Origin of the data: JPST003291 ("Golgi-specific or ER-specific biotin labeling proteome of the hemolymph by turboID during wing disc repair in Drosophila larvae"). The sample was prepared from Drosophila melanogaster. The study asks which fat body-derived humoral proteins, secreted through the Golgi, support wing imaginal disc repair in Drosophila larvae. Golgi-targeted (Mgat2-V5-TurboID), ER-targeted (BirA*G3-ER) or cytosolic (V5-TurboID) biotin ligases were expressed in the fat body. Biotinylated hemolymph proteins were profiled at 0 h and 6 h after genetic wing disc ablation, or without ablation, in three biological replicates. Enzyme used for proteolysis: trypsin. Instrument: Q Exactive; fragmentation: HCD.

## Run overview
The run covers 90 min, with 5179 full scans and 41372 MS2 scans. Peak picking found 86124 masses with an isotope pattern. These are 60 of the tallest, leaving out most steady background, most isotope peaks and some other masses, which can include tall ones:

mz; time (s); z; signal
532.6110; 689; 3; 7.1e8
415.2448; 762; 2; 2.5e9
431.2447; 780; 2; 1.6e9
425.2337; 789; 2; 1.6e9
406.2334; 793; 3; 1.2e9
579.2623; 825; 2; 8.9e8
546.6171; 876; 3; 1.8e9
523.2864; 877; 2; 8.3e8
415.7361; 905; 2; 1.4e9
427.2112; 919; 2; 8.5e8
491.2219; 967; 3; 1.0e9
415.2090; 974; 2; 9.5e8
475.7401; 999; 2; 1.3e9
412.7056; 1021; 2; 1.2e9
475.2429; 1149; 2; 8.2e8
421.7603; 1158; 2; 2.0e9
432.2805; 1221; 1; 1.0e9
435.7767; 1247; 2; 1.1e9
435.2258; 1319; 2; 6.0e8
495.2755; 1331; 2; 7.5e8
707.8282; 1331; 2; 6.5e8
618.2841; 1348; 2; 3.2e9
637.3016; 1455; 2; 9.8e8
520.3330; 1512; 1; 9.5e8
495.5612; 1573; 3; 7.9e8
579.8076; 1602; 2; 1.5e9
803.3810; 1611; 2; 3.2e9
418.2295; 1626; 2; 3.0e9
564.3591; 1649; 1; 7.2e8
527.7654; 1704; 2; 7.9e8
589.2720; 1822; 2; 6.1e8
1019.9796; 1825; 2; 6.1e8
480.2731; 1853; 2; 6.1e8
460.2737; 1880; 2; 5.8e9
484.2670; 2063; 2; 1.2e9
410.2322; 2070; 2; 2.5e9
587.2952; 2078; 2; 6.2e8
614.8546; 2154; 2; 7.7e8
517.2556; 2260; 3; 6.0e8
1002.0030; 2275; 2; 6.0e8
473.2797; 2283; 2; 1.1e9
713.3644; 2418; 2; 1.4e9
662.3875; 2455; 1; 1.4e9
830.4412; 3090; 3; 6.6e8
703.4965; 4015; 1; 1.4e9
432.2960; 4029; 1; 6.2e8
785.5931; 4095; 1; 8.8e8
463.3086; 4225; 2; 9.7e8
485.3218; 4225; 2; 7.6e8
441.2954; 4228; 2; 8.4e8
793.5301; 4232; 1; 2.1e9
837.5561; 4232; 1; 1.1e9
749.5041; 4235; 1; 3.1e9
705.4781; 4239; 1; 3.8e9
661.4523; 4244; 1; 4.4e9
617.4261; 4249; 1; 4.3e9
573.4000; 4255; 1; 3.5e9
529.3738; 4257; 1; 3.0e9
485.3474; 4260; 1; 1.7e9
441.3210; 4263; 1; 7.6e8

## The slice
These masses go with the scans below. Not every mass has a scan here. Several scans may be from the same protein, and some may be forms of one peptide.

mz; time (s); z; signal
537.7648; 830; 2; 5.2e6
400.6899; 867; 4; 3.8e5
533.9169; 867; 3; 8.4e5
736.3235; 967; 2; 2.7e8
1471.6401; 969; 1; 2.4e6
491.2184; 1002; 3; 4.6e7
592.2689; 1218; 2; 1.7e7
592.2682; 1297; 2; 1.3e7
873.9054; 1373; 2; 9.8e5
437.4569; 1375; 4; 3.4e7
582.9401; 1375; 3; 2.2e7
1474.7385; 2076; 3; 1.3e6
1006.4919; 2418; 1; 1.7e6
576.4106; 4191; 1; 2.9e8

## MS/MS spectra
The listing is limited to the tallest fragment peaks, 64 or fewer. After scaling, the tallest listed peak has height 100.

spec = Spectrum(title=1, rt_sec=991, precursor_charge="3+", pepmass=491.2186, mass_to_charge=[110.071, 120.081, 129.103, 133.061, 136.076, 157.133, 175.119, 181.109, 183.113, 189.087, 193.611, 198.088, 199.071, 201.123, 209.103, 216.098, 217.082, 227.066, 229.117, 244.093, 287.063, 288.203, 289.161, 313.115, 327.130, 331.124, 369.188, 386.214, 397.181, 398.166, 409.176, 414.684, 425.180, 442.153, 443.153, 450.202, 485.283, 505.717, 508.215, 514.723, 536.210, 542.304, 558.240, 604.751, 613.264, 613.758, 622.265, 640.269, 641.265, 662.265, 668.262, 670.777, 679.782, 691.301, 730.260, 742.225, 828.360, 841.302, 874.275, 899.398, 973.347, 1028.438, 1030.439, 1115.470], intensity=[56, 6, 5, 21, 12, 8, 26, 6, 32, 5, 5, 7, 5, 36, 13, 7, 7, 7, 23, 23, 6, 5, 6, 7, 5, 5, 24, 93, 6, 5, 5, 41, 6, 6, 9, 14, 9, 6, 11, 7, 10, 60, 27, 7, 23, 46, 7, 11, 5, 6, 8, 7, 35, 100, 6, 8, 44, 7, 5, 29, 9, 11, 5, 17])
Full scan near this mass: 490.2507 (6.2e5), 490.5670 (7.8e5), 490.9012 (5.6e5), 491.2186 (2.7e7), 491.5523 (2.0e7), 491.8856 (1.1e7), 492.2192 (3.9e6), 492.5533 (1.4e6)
Peaks accounted for: y(1) +R at 175.119, y(2) +N at 289.161, y(3) +P at 386.214, y(3) 2+ at 193.611, y(4) +V at 485.283, y(5) +G at 542.304, y(6) +C[+45.9877] at 691.301, y(7) +H at 828.360, y(7) 2+ at 414.684, y(8) +A at 899.398, y(8) 2+ at 450.202, y(9) +E at 1028.438, y(9) 2+ at 514.723, y(10) +S at 1115.470, y(10) 2+ at 558.240, y(11) 2+ +Q at 622.265, y(12) 2+ +D at 679.782, b(2) +LD at 229.117, y(3)-NH3 at 369.188, y(9)-H2O 2+ at 505.717, y(11)-H2O 2+ at 613.264, y(11)-NH3 2+ at 613.758, y(12)-H2O 2+ at 670.777, b(12)-H2O 2+ at 640.269, a(2) at 201.123, internal-AH-CO at 181.109, internal-SE-CO at 189.087, internal-QS-H2O at 198.088, internal-SE-H2O at 199.071, internal-AH at 209.103, internal-QS at 216.098, internal-SE at 217.082, internal-DQ at 244.093, internal-HC[+45.9877] at 287.063, internal-DQS-H2O at 313.115, internal-DQS at 331.124, internal-SEAH at 425.180, internal-HC[+45.9877]GV at 443.153, Imm-H at 110.071
Top candidate: LDQSEAHC[+45.9877]GVPNR
Confidence: 90%
Source protein: Larval serum protein 2 (Lsp2, Q24388)

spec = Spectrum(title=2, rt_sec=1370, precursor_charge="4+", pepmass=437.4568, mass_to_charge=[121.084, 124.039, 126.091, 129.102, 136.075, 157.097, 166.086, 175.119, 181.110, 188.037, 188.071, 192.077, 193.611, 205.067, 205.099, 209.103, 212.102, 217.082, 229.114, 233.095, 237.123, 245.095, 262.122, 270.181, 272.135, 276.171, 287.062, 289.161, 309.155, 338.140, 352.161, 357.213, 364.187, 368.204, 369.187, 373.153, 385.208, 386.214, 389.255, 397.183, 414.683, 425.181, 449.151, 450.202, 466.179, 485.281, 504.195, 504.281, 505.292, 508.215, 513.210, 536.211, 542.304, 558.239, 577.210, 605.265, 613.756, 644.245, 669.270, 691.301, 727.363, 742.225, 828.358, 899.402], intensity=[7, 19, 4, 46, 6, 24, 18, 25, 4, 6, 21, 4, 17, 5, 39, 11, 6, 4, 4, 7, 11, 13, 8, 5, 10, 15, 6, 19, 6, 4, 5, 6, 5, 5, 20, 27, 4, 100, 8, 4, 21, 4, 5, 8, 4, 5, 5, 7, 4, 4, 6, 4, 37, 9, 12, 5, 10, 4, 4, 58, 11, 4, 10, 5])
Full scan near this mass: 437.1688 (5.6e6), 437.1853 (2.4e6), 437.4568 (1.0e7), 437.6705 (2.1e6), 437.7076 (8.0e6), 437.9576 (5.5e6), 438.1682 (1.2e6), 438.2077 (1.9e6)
Compared with scan 1, the neutral mass is about 275.16 Da heavier. Shared peaks include that scan's y(4), y(5), y(6), y(7), y(7) 2+, y(8), y(8) 2+ and y(10) 2+. Moved by the same mass: that scan's b(2) to 504.281 (b(4) here).
Peaks accounted for: y(1) +R at 175.119, y(2) +N at 289.161, y(3) +P at 386.214, y(3) 2+ at 193.611, y(4) +V at 485.281, y(5) +G at 542.304, y(6) +C[+45.9877] at 691.301, y(7) +H at 828.358, y(7) 2+ at 414.683, y(8) +A at 899.402, y(8) 2+ at 450.202, y(10) 2+ +SE at 558.239, b(2) +FK at 276.171, b(3) +L at 389.255, b(4) +D at 504.281, y(2)-NH3 at 272.135, y(3)-H2O at 368.204, y(3)-NH3 at 369.187, y(11)-NH3 2+ at 613.756, internal-GV-CO at 129.102, internal-GV at 157.097, internal-AH-CO at 181.110, internal-AH at 209.103, internal-PN at 212.102, internal-SE at 217.082, internal-HC[+45.9877] at 287.062, internal-KLD at 357.213, internal-SEAH at 425.181
Top candidate: FKLDQSEAHC[+45.9877]GVPNR
Confidence: 90%
Source protein: Larval serum protein 2 (Lsp2, Q24388)

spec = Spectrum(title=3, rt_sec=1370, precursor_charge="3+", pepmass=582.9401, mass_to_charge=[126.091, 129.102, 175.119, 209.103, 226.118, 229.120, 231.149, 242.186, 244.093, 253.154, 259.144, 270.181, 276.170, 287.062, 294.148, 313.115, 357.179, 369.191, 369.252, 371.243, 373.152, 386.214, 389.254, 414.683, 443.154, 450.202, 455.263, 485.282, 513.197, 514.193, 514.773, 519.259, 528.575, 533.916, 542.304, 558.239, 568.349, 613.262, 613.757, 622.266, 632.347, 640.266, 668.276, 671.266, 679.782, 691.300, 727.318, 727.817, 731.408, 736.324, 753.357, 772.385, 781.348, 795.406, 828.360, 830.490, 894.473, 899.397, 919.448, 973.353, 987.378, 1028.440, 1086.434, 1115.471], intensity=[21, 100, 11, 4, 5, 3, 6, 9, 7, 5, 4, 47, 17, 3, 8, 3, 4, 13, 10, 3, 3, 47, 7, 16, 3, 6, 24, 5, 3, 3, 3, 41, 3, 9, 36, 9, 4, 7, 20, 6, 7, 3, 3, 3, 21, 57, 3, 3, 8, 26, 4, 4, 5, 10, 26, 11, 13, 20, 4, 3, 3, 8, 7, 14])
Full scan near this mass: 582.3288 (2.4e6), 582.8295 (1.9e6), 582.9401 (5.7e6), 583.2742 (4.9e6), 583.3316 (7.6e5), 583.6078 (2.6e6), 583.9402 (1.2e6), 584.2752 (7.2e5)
The same neutral mass as scan 2, in a different charge state and at about the same time. The peaks in common include scan 2's y(4), y(5), y(6), y(7), y(7) 2+, y(8), y(8) 2+ and y(10) 2+.
Peaks accounted for: y(1) +R at 175.119, y(3) +PN at 386.214, y(4) +V at 485.282, y(5) +G at 542.304, y(6) +C[+45.9877] at 691.300, y(7) +H at 828.360, y(7) 2+ at 414.683, y(8) +A at 899.397, y(8) 2+ at 450.202, y(9) +E at 1028.440, y(10) +S at 1115.471, y(10) 2+ at 558.239, y(11) 2+ +Q at 622.266, y(12) 2+ +D at 679.782, y(13) 2+ +L at 736.324, y(14) 3+ +K at 533.916, b(2) +FK at 276.170, b(3) +L at 389.254, b(8) at 919.448, y(3)-NH3 at 369.191, y(11)-H2O 2+ at 613.262, y(11)-NH3 2+ at 613.757, y(12)-NH3 2+ at 671.266, y(13)-H2O 2+ at 727.318, y(13)-NH3 2+ at 727.817, b(2)-NH3 at 259.144, b(3)-H2O at 371.243, internal-AH at 209.103, internal-LD at 229.120, internal-KL at 242.186, internal-DQ at 244.093, internal-HC[+45.9877] at 287.062, internal-LDQ at 357.179, internal-HC[+45.9877]GV at 443.154
Top candidate: FKLDQSEAHC[+45.9877]GVPNR
Confidence: 90%
Source protein: Larval serum protein 2 (Lsp2, Q24388)

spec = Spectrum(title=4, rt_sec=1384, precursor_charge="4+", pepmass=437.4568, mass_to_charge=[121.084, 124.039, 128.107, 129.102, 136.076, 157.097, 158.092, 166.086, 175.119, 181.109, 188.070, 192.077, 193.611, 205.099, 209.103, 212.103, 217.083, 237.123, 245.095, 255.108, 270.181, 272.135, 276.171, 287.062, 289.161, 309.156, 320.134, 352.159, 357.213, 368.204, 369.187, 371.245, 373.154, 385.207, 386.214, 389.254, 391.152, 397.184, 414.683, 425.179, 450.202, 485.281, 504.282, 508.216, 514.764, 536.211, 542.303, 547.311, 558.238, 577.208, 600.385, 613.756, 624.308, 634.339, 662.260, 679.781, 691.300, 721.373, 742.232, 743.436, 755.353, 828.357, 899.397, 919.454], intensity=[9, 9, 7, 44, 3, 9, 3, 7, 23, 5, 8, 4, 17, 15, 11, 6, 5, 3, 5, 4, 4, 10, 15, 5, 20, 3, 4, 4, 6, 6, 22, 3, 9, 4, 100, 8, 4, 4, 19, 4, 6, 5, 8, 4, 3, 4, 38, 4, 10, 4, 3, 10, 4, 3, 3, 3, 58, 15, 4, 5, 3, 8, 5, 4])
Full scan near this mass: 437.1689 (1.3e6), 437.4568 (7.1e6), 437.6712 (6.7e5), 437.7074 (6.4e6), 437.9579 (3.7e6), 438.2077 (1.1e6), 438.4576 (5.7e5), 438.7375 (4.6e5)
Same precursor as scan 2 and at about the same time. The peaks in common include that scan's y(4), y(5), y(6), y(7), y(7) 2+, y(8), y(8) 2+ and y(10) 2+.
Peaks accounted for: y(1) +R at 175.119, y(2) +N at 289.161, y(3) +P at 386.214, y(3) 2+ at 193.611, y(4) +V at 485.281, y(5) +G at 542.303, y(6) +C[+45.9877] at 691.300, y(7) +H at 828.357, y(7) 2+ at 414.683, y(8) +A at 899.397, y(8) 2+ at 450.202, y(10) 2+ +SE at 558.238, y(12) 2+ +DQ at 679.781, b(2) +FK at 276.171, b(3) +L at 389.254, b(4) +D at 504.282, b(8) at 919.454, y(1)-NH3 at 158.092, y(2)-NH3 at 272.135, y(3)-H2O at 368.204, y(3)-NH3 at 369.187, y(11)-NH3 2+ at 613.756, b(3)-H2O at 371.245, internal-GV-CO at 129.102, internal-GV at 157.097, internal-AH-CO at 181.109, internal-AH at 209.103, internal-PN at 212.103, internal-SE at 217.083, internal-HC[+45.9877] at 287.062, internal-KLD at 357.213, internal-SEAH at 425.179
Top candidate: FKLDQSEAHC[+45.9877]GVPNR
Confidence: 90%
Source protein: Larval serum protein 2 (Lsp2, Q24388)

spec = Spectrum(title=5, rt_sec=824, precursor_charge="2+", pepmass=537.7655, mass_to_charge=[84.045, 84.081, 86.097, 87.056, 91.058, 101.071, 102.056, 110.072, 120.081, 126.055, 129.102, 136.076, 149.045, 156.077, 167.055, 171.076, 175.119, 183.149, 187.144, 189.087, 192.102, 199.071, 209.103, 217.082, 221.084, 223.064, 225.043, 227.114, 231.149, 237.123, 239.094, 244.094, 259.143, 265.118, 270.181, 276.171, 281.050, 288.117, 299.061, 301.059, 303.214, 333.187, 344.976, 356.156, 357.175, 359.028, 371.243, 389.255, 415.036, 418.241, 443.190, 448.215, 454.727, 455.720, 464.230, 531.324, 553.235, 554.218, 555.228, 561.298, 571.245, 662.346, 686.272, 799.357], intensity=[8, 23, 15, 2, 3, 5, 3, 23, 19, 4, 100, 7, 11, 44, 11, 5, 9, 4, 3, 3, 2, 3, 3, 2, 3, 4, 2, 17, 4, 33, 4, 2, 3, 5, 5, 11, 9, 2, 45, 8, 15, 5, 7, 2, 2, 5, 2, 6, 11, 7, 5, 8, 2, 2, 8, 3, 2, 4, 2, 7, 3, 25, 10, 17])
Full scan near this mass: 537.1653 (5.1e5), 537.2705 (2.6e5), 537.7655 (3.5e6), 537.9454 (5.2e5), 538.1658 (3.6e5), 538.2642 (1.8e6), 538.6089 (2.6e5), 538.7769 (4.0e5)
Compared with scan 2, this peptide measures about 672.28 Da lighter. Shared peaks include scan 2's b(2) and b(3). Moved by the same mass: that scan's y(7) to 156.077 (y(1) here), y(8) to 227.114 (y(2) here).
Peaks accounted for: y(1) +H at 156.077, y(2) +A at 227.114, y(3) +E at 356.156, y(4) +S at 443.190, y(5) +Q at 571.245, y(6) +D at 686.272, y(7) +L at 799.357, y(8) 2+ +K at 464.230, b(2) +FK at 276.171, b(3) +L at 389.255, y(2)-H2O at 209.103, y(5)-H2O at 553.235, y(5)-NH3 at 554.218, y(8)-NH3 2+ at 455.720, b(2)-NH3 at 259.143, b(3)-H2O at 371.243, internal-SEA at 288.117, internal-LDQ at 357.175, Imm-E-H2O at 84.045, Imm-K-NH3 at 84.081, Imm-L/I at 86.097, Imm-Q at 101.071, Imm-E at 102.056, Imm-H at 110.072, Imm-F at 120.081
Top candidate: FKLDQSEAH
Confidence: 99%
Source protein: Larval serum protein 2 (Lsp2, Q24388)

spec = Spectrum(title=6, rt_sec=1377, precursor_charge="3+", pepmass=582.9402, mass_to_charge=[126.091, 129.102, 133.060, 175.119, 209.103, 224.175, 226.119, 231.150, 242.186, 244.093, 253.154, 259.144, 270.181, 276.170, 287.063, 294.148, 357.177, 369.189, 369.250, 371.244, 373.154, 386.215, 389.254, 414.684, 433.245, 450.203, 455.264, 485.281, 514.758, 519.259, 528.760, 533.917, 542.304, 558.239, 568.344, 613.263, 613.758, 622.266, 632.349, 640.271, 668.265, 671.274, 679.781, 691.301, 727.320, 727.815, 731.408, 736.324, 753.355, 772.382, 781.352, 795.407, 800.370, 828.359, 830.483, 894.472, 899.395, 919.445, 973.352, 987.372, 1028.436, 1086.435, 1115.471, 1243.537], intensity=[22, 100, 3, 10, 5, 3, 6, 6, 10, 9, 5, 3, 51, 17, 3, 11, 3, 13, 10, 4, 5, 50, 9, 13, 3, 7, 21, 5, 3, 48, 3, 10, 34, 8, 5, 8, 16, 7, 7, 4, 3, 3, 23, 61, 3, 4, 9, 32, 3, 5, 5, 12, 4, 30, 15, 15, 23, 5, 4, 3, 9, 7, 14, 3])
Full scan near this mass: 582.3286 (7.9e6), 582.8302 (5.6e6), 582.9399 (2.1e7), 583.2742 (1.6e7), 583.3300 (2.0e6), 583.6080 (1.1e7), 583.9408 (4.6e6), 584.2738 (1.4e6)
The same precursor as scan 3 and at about the same time. Recurring here: scan 3's y(8) 2+, y(9), y(10), y(10) 2+, y(11) 2+, y(12) 2+, y(13) 2+ and y(14) 3+.
Peaks accounted for: y(1) +R at 175.119, y(3) +PN at 386.215, y(4) +V at 485.281, y(5) +G at 542.304, y(6) +C[+45.9877] at 691.301, y(7) +H at 828.359, y(7) 2+ at 414.684, y(8) +A at 899.395, y(8) 2+ at 450.203, y(9) +E at 1028.436, y(10) +S at 1115.471, y(10) 2+ at 558.239, y(11) +Q at 1243.537, y(11) 2+ at 622.266, y(12) 2+ +D at 679.781, y(13) 2+ +L at 736.324, y(14) 2+ +K at 800.370, y(14) 3+ at 533.917, b(2) +FK at 276.170, b(3) +L at 389.254, b(8) at 919.445, b(9) 2+ +H at 528.760, y(3)-NH3 at 369.189, y(11)-H2O 2+ at 613.263, y(11)-NH3 2+ at 613.758, y(12)-NH3 2+ at 671.274, y(13)-H2O 2+ at 727.320, y(13)-NH3 2+ at 727.815, b(2)-NH3 at 259.144, b(3)-H2O at 371.244, internal-AH at 209.103, internal-KL at 242.186, internal-DQ at 244.093, internal-HC[+45.9877] at 287.063, internal-LDQ at 357.177
Top candidate: FKLDQSEAHC[+45.9877]GVPNR
Confidence: 90%
Source protein: Larval serum protein 2 (Lsp2, Q24388)

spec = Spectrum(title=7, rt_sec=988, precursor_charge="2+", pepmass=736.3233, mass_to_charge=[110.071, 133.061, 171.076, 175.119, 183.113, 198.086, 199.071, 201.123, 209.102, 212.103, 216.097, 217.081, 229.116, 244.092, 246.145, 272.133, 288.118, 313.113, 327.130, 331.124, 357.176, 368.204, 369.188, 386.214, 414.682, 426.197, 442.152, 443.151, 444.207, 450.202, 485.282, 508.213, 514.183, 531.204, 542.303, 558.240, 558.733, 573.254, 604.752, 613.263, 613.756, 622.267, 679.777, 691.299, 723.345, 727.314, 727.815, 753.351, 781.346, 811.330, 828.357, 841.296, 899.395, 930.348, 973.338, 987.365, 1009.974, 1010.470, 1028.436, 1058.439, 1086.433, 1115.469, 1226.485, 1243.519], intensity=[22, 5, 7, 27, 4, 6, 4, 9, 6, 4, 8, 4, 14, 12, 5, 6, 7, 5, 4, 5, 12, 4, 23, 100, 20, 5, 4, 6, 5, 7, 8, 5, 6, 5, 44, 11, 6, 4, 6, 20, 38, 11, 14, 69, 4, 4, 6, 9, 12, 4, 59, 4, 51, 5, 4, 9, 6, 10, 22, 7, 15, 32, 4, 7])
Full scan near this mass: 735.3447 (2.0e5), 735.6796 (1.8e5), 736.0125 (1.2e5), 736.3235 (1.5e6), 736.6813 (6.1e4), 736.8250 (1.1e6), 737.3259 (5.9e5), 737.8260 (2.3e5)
Same neutral mass as scan 1, in a different charge state and at about the same time. Shared peaks include scan 1's y(7) 2+, y(8), y(8) 2+, y(9), y(10), y(10) 2+, y(11) 2+ and y(12) 2+.
Peaks accounted for: y(1) +R at 175.119, y(3) +PN at 386.214, y(4) +V at 485.282, y(5) +G at 542.303, y(6) +C[+45.9877] at 691.299, y(7) +H at 828.357, y(7) 2+ at 414.682, y(8) +A at 899.395, y(8) 2+ at 450.202, y(9) +E at 1028.436, y(10) +S at 1115.469, y(10) 2+ at 558.240, y(11) +Q at 1243.519, y(11) 2+ at 622.267, y(12) 2+ +D at 679.777, b(2) +LD at 229.116, b(3) +Q at 357.176, b(4) +S at 444.207, b(5) +E at 573.254, b(7) +AH at 781.346, b(8) +C[+45.9877] at 930.348, b(9) +G at 987.365, b(10) +V at 1086.433, y(2)-NH3 at 272.133, y(3)-H2O at 368.204, y(3)-NH3 at 369.188, y(7)-NH3 at 811.330, y(11)-H2O 2+ at 613.263, y(11)-NH3 2+ at 613.756, b(4)-H2O at 426.197, a(2) at 201.123, a(7) at 753.351, a(10) at 1058.439, precursor-H2O 2+ at 727.314, precursor-NH3 2+ at 727.815, internal-QS-H2O at 198.086, internal-SE-H2O at 199.071, internal-AH at 209.102, internal-PN at 212.103, internal-QS at 216.097, internal-SE at 217.081, internal-DQ at 244.092, internal-SEA at 288.118, internal-DQS-H2O at 313.113, internal-DQS at 331.124, internal-HC[+45.9877]GV at 443.151, Imm-H at 110.071
Top candidate: LDQSEAHC[+45.9877]GVPNR
Confidence: 90%
Source protein: Larval serum protein 2 (Lsp2, Q24388)

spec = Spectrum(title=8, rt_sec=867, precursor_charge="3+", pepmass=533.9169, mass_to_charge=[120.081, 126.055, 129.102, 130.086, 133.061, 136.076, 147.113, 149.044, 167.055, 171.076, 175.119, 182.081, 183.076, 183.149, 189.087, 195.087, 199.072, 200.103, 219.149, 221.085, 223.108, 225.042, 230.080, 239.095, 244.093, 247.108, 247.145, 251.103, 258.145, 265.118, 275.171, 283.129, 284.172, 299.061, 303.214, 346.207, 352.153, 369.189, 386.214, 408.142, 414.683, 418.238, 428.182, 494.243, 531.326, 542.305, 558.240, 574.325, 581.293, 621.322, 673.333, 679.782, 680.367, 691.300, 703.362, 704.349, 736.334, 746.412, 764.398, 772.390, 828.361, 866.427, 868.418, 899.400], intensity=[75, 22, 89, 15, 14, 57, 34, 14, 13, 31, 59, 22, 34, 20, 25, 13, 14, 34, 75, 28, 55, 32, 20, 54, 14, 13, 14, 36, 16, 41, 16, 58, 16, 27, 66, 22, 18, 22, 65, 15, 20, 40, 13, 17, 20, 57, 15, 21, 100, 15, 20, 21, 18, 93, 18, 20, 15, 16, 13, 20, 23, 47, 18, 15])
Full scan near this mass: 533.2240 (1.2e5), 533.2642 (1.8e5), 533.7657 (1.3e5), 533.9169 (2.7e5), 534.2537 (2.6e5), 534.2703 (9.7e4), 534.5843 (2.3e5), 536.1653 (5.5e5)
Relative to scan 1, the neutral mass is about 128.09 Da heavier. Shared peaks include scan 1's y(1), y(3), y(5), y(6), y(7), y(7) 2+, y(8) and y(12) 2+.
Peaks accounted for: y(1) +R at 175.119, y(3) +PN at 386.214, y(5) +GV at 542.305, y(6) +C[+45.9877] at 691.300, y(7) +H at 828.361, y(7) 2+ at 414.683, y(8) +A at 899.400, y(12) 2+ at 679.782, y(13) 2+ +L at 736.334, b(7) at 772.390, b(10) 2+ +HC[+45.9877]G at 558.240, y(3)-NH3 at 369.189
Top candidate: KLDQSEAHC[+45.9877]GVPNR
Confidence: 90%
Source protein: Larval serum protein 2 (Lsp2, Q24388)

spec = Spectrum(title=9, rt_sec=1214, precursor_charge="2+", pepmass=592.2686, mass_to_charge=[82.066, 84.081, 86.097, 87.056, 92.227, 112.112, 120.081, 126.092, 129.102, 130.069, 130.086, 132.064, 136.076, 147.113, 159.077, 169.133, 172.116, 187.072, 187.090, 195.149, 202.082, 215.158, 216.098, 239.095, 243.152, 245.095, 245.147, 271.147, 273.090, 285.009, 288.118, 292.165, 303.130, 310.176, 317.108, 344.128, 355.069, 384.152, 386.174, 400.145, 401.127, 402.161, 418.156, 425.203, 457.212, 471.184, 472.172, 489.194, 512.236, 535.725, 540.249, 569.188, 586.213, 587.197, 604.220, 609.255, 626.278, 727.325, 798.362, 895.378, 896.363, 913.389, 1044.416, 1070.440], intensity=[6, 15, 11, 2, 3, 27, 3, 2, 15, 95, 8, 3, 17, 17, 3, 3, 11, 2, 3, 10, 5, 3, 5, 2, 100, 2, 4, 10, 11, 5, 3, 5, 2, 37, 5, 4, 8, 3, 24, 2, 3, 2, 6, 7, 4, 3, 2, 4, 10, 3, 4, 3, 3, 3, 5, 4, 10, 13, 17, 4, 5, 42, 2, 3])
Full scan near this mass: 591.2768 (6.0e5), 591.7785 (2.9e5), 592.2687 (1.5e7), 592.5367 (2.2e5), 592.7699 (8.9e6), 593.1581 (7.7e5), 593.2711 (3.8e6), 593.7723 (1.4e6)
Peaks accounted for: no ion series assigned
Top candidate: no confident match

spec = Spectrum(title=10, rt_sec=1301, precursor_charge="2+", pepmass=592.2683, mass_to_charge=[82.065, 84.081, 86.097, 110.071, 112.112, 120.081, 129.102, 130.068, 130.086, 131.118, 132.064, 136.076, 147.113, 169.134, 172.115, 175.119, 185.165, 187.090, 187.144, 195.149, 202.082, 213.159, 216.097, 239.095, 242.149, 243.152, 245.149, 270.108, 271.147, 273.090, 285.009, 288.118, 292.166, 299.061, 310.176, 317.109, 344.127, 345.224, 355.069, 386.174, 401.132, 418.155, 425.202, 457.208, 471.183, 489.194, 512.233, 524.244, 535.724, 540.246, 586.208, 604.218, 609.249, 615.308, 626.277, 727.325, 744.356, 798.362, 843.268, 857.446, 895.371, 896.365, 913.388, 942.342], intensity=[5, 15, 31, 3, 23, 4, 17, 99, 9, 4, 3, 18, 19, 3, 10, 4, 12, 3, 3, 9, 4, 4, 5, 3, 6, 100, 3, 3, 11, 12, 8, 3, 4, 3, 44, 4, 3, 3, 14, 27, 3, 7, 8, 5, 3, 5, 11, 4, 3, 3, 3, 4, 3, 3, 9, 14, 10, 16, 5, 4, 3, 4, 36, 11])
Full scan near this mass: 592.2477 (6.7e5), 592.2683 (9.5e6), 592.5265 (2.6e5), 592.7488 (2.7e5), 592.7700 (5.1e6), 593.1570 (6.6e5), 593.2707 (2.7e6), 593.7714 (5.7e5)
Peaks accounted for: y(1) +K at 147.113, y(2) +Y at 310.176, y(3) +D at 425.202, y(4) +S at 512.233, y(5) +N at 626.277, y(6) +T at 727.325, y(7) +A at 798.362, y(8) +D at 913.388, b(2) +[Delta:H(2)C(2)]-LM at 271.147, b(3) +D at 386.174, b(4) +A at 457.208, y(1)-H2O at 129.102, y(1)-NH3 at 130.086, y(2)-H2O at 292.166, y(5)-NH3 at 609.249, y(8)-H2O at 895.371, y(8)-NH3 at 896.365, b(5)-H2O at 540.246, a(1) at 112.112, a(2) at 243.152, internal-NS at 202.082, internal-TN at 216.097, internal-DAT-H2O at 270.108, internal-DAT at 288.118, internal-NSD at 317.109, internal-TNSD at 418.155, Imm-K-NH3 at 84.081, Imm-L/I at 86.097, Imm-Y at 136.076
Top candidate: [Delta:H(2)C(2)]-LMDATNSDYK
Confidence: 75%
Source protein: Larval serum protein 2 (Lsp2, Q24388), if the peptide is right

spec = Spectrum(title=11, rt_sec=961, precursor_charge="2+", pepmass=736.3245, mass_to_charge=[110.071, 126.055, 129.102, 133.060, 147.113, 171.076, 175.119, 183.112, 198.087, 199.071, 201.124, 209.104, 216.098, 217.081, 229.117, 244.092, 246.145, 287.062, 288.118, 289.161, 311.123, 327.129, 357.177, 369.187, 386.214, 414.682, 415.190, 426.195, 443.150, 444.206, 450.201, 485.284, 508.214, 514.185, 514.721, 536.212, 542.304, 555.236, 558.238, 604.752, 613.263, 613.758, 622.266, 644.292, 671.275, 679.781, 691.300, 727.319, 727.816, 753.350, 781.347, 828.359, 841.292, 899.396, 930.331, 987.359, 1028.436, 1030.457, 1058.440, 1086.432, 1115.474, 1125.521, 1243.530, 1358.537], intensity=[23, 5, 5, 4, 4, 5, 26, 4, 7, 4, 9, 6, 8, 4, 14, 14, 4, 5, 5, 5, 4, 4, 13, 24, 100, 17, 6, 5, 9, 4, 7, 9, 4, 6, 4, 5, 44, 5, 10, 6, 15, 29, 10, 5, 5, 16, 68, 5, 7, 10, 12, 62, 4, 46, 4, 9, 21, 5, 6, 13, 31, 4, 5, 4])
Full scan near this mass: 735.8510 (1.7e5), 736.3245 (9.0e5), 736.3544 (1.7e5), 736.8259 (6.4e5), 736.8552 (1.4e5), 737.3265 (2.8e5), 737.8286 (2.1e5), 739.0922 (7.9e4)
The same neutral mass as scan 1, in a different charge state. Recurring here: scan 1's y(8), y(8) 2+, y(9), y(9) 2+, y(10), y(10) 2+, y(11) 2+ and y(12) 2+.
Peaks accounted for: y(1) +R at 175.119, y(2) +N at 289.161, y(3) +P at 386.214, y(4) +V at 485.284, y(5) +G at 542.304, y(6) +C[+45.9877] at 691.300, y(7) +H at 828.359, y(7) 2+ at 414.682, y(8) +A at 899.396, y(8) 2+ at 450.201, y(9) +E at 1028.436, y(9) 2+ at 514.721, y(10) +S at 1115.474, y(10) 2+ at 558.238, y(11) +Q at 1243.530, y(11) 2+ at 622.266, y(12) 2+ +D at 679.781, b(2) +LD at 229.117, b(3) +Q at 357.177, b(4) +S at 444.206, b(6) +EA at 644.292, b(7) +H at 781.347, b(9) +C[+45.9877]G at 987.359, b(10) +V at 1086.432, y(3)-NH3 at 369.187, y(11)-H2O 2+ at 613.263, y(11)-NH3 2+ at 613.758, y(12)-NH3 2+ at 671.275, b(4)-H2O at 426.195, b(5)-H2O at 555.236, a(2) at 201.124, a(7) at 753.350, a(10) at 1058.440, precursor-H2O 2+ at 727.319, precursor-NH3 2+ at 727.816, internal-QS-H2O at 198.087, internal-SE-H2O at 199.071, internal-AH at 209.104, internal-QS at 216.098, internal-SE at 217.081, internal-DQ at 244.092, internal-HC[+45.9877] at 287.062, internal-SEA at 288.118, internal-HC[+45.9877]GV at 443.150, Imm-H at 110.071
Top candidate: LDQSEAHC[+45.9877]GVPNR
Confidence: 90%
Source protein: Larval serum protein 2 (Lsp2, Q24388)

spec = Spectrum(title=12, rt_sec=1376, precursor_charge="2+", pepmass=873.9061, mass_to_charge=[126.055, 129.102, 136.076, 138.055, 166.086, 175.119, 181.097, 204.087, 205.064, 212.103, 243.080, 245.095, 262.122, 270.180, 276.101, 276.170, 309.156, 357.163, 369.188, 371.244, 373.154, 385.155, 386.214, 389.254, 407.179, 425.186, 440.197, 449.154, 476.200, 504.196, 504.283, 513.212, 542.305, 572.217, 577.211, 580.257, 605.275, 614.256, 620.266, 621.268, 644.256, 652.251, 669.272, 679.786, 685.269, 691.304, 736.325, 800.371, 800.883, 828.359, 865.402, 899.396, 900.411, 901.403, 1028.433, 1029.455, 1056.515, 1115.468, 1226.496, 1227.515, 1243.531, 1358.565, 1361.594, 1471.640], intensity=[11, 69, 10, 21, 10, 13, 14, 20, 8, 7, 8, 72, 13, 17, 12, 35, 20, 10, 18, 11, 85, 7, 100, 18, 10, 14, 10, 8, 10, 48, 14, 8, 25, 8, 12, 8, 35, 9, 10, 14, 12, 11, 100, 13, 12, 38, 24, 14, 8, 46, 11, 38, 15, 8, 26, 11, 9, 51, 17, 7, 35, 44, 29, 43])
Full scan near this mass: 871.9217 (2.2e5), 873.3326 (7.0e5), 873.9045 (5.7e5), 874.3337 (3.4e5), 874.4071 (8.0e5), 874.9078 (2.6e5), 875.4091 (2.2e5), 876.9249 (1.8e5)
The same neutral mass as scan 2, in a different charge state and at about the same time. Shared peaks include scan 2's b(3), b(4), y(1), y(3), y(5), y(6), y(7) and y(8).
Peaks accounted for: y(1) +R at 175.119, y(3) +PN at 386.214, y(5) +GV at 542.305, y(6) +C[+45.9877] at 691.304, y(7) +H at 828.359, y(8) +A at 899.396, y(9) +E at 1028.433, y(10) +S at 1115.468, y(11) +Q at 1243.531, y(12) +D at 1358.565, y(12) 2+ at 679.786, y(13) +L at 1471.640, y(13) 2+ at 736.325, y(14) 2+ +K at 800.371, b(2) +FK at 276.170, b(3) +L at 389.254, b(4) +D at 504.283, b(9) at 1056.515, b(12) +C[+45.9877]GV at 1361.594, y(3)-NH3 at 369.188, y(11)-NH3 at 1226.496, b(3)-H2O at 371.244, internal-PN at 212.103
Top candidate: FKLDQSEAHC[+45.9877]GVPNR
Confidence: 90%
Source protein: Larval serum protein 2 (Lsp2, Q24388)

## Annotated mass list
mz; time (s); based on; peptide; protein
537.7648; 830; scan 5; FKLDQSEAH; Lsp2
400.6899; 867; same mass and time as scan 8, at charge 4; KLDQSEAHC[+45.9877]GVPNR; Lsp2
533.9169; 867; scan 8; KLDQSEAHC[+45.9877]GVPNR; Lsp2
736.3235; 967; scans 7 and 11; LDQSEAHC[+45.9877]GVPNR; Lsp2
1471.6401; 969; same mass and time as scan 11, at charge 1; LDQSEAHC[+45.9877]GVPNR; Lsp2
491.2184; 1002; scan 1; LDQSEAHC[+45.9877]GVPNR; Lsp2
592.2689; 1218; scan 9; unknown; -
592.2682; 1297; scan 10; [Delta:H(2)C(2)]-LMDATNSDYK (uncertain); Lsp2, if the peptide is right
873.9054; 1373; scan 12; FKLDQSEAHC[+45.9877]GVPNR; Lsp2
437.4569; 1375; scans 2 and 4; FKLDQSEAHC[+45.9877]GVPNR; Lsp2
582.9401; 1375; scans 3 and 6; FKLDQSEAHC[+45.9877]GVPNR; Lsp2
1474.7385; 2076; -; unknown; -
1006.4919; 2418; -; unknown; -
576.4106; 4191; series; probably a PEG-type polymer or detergent, in a series 44.026 Da apart in neutral mass; -

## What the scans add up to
- Scans 1, 2, 3, 4, 5, 6, 7, 8, 11 and 12: 4 peptides of Larval serum protein 2 (Lsp2, Q24388). These scans cover residues 598-612 of its 701 residues. Scan 10 may belong here too.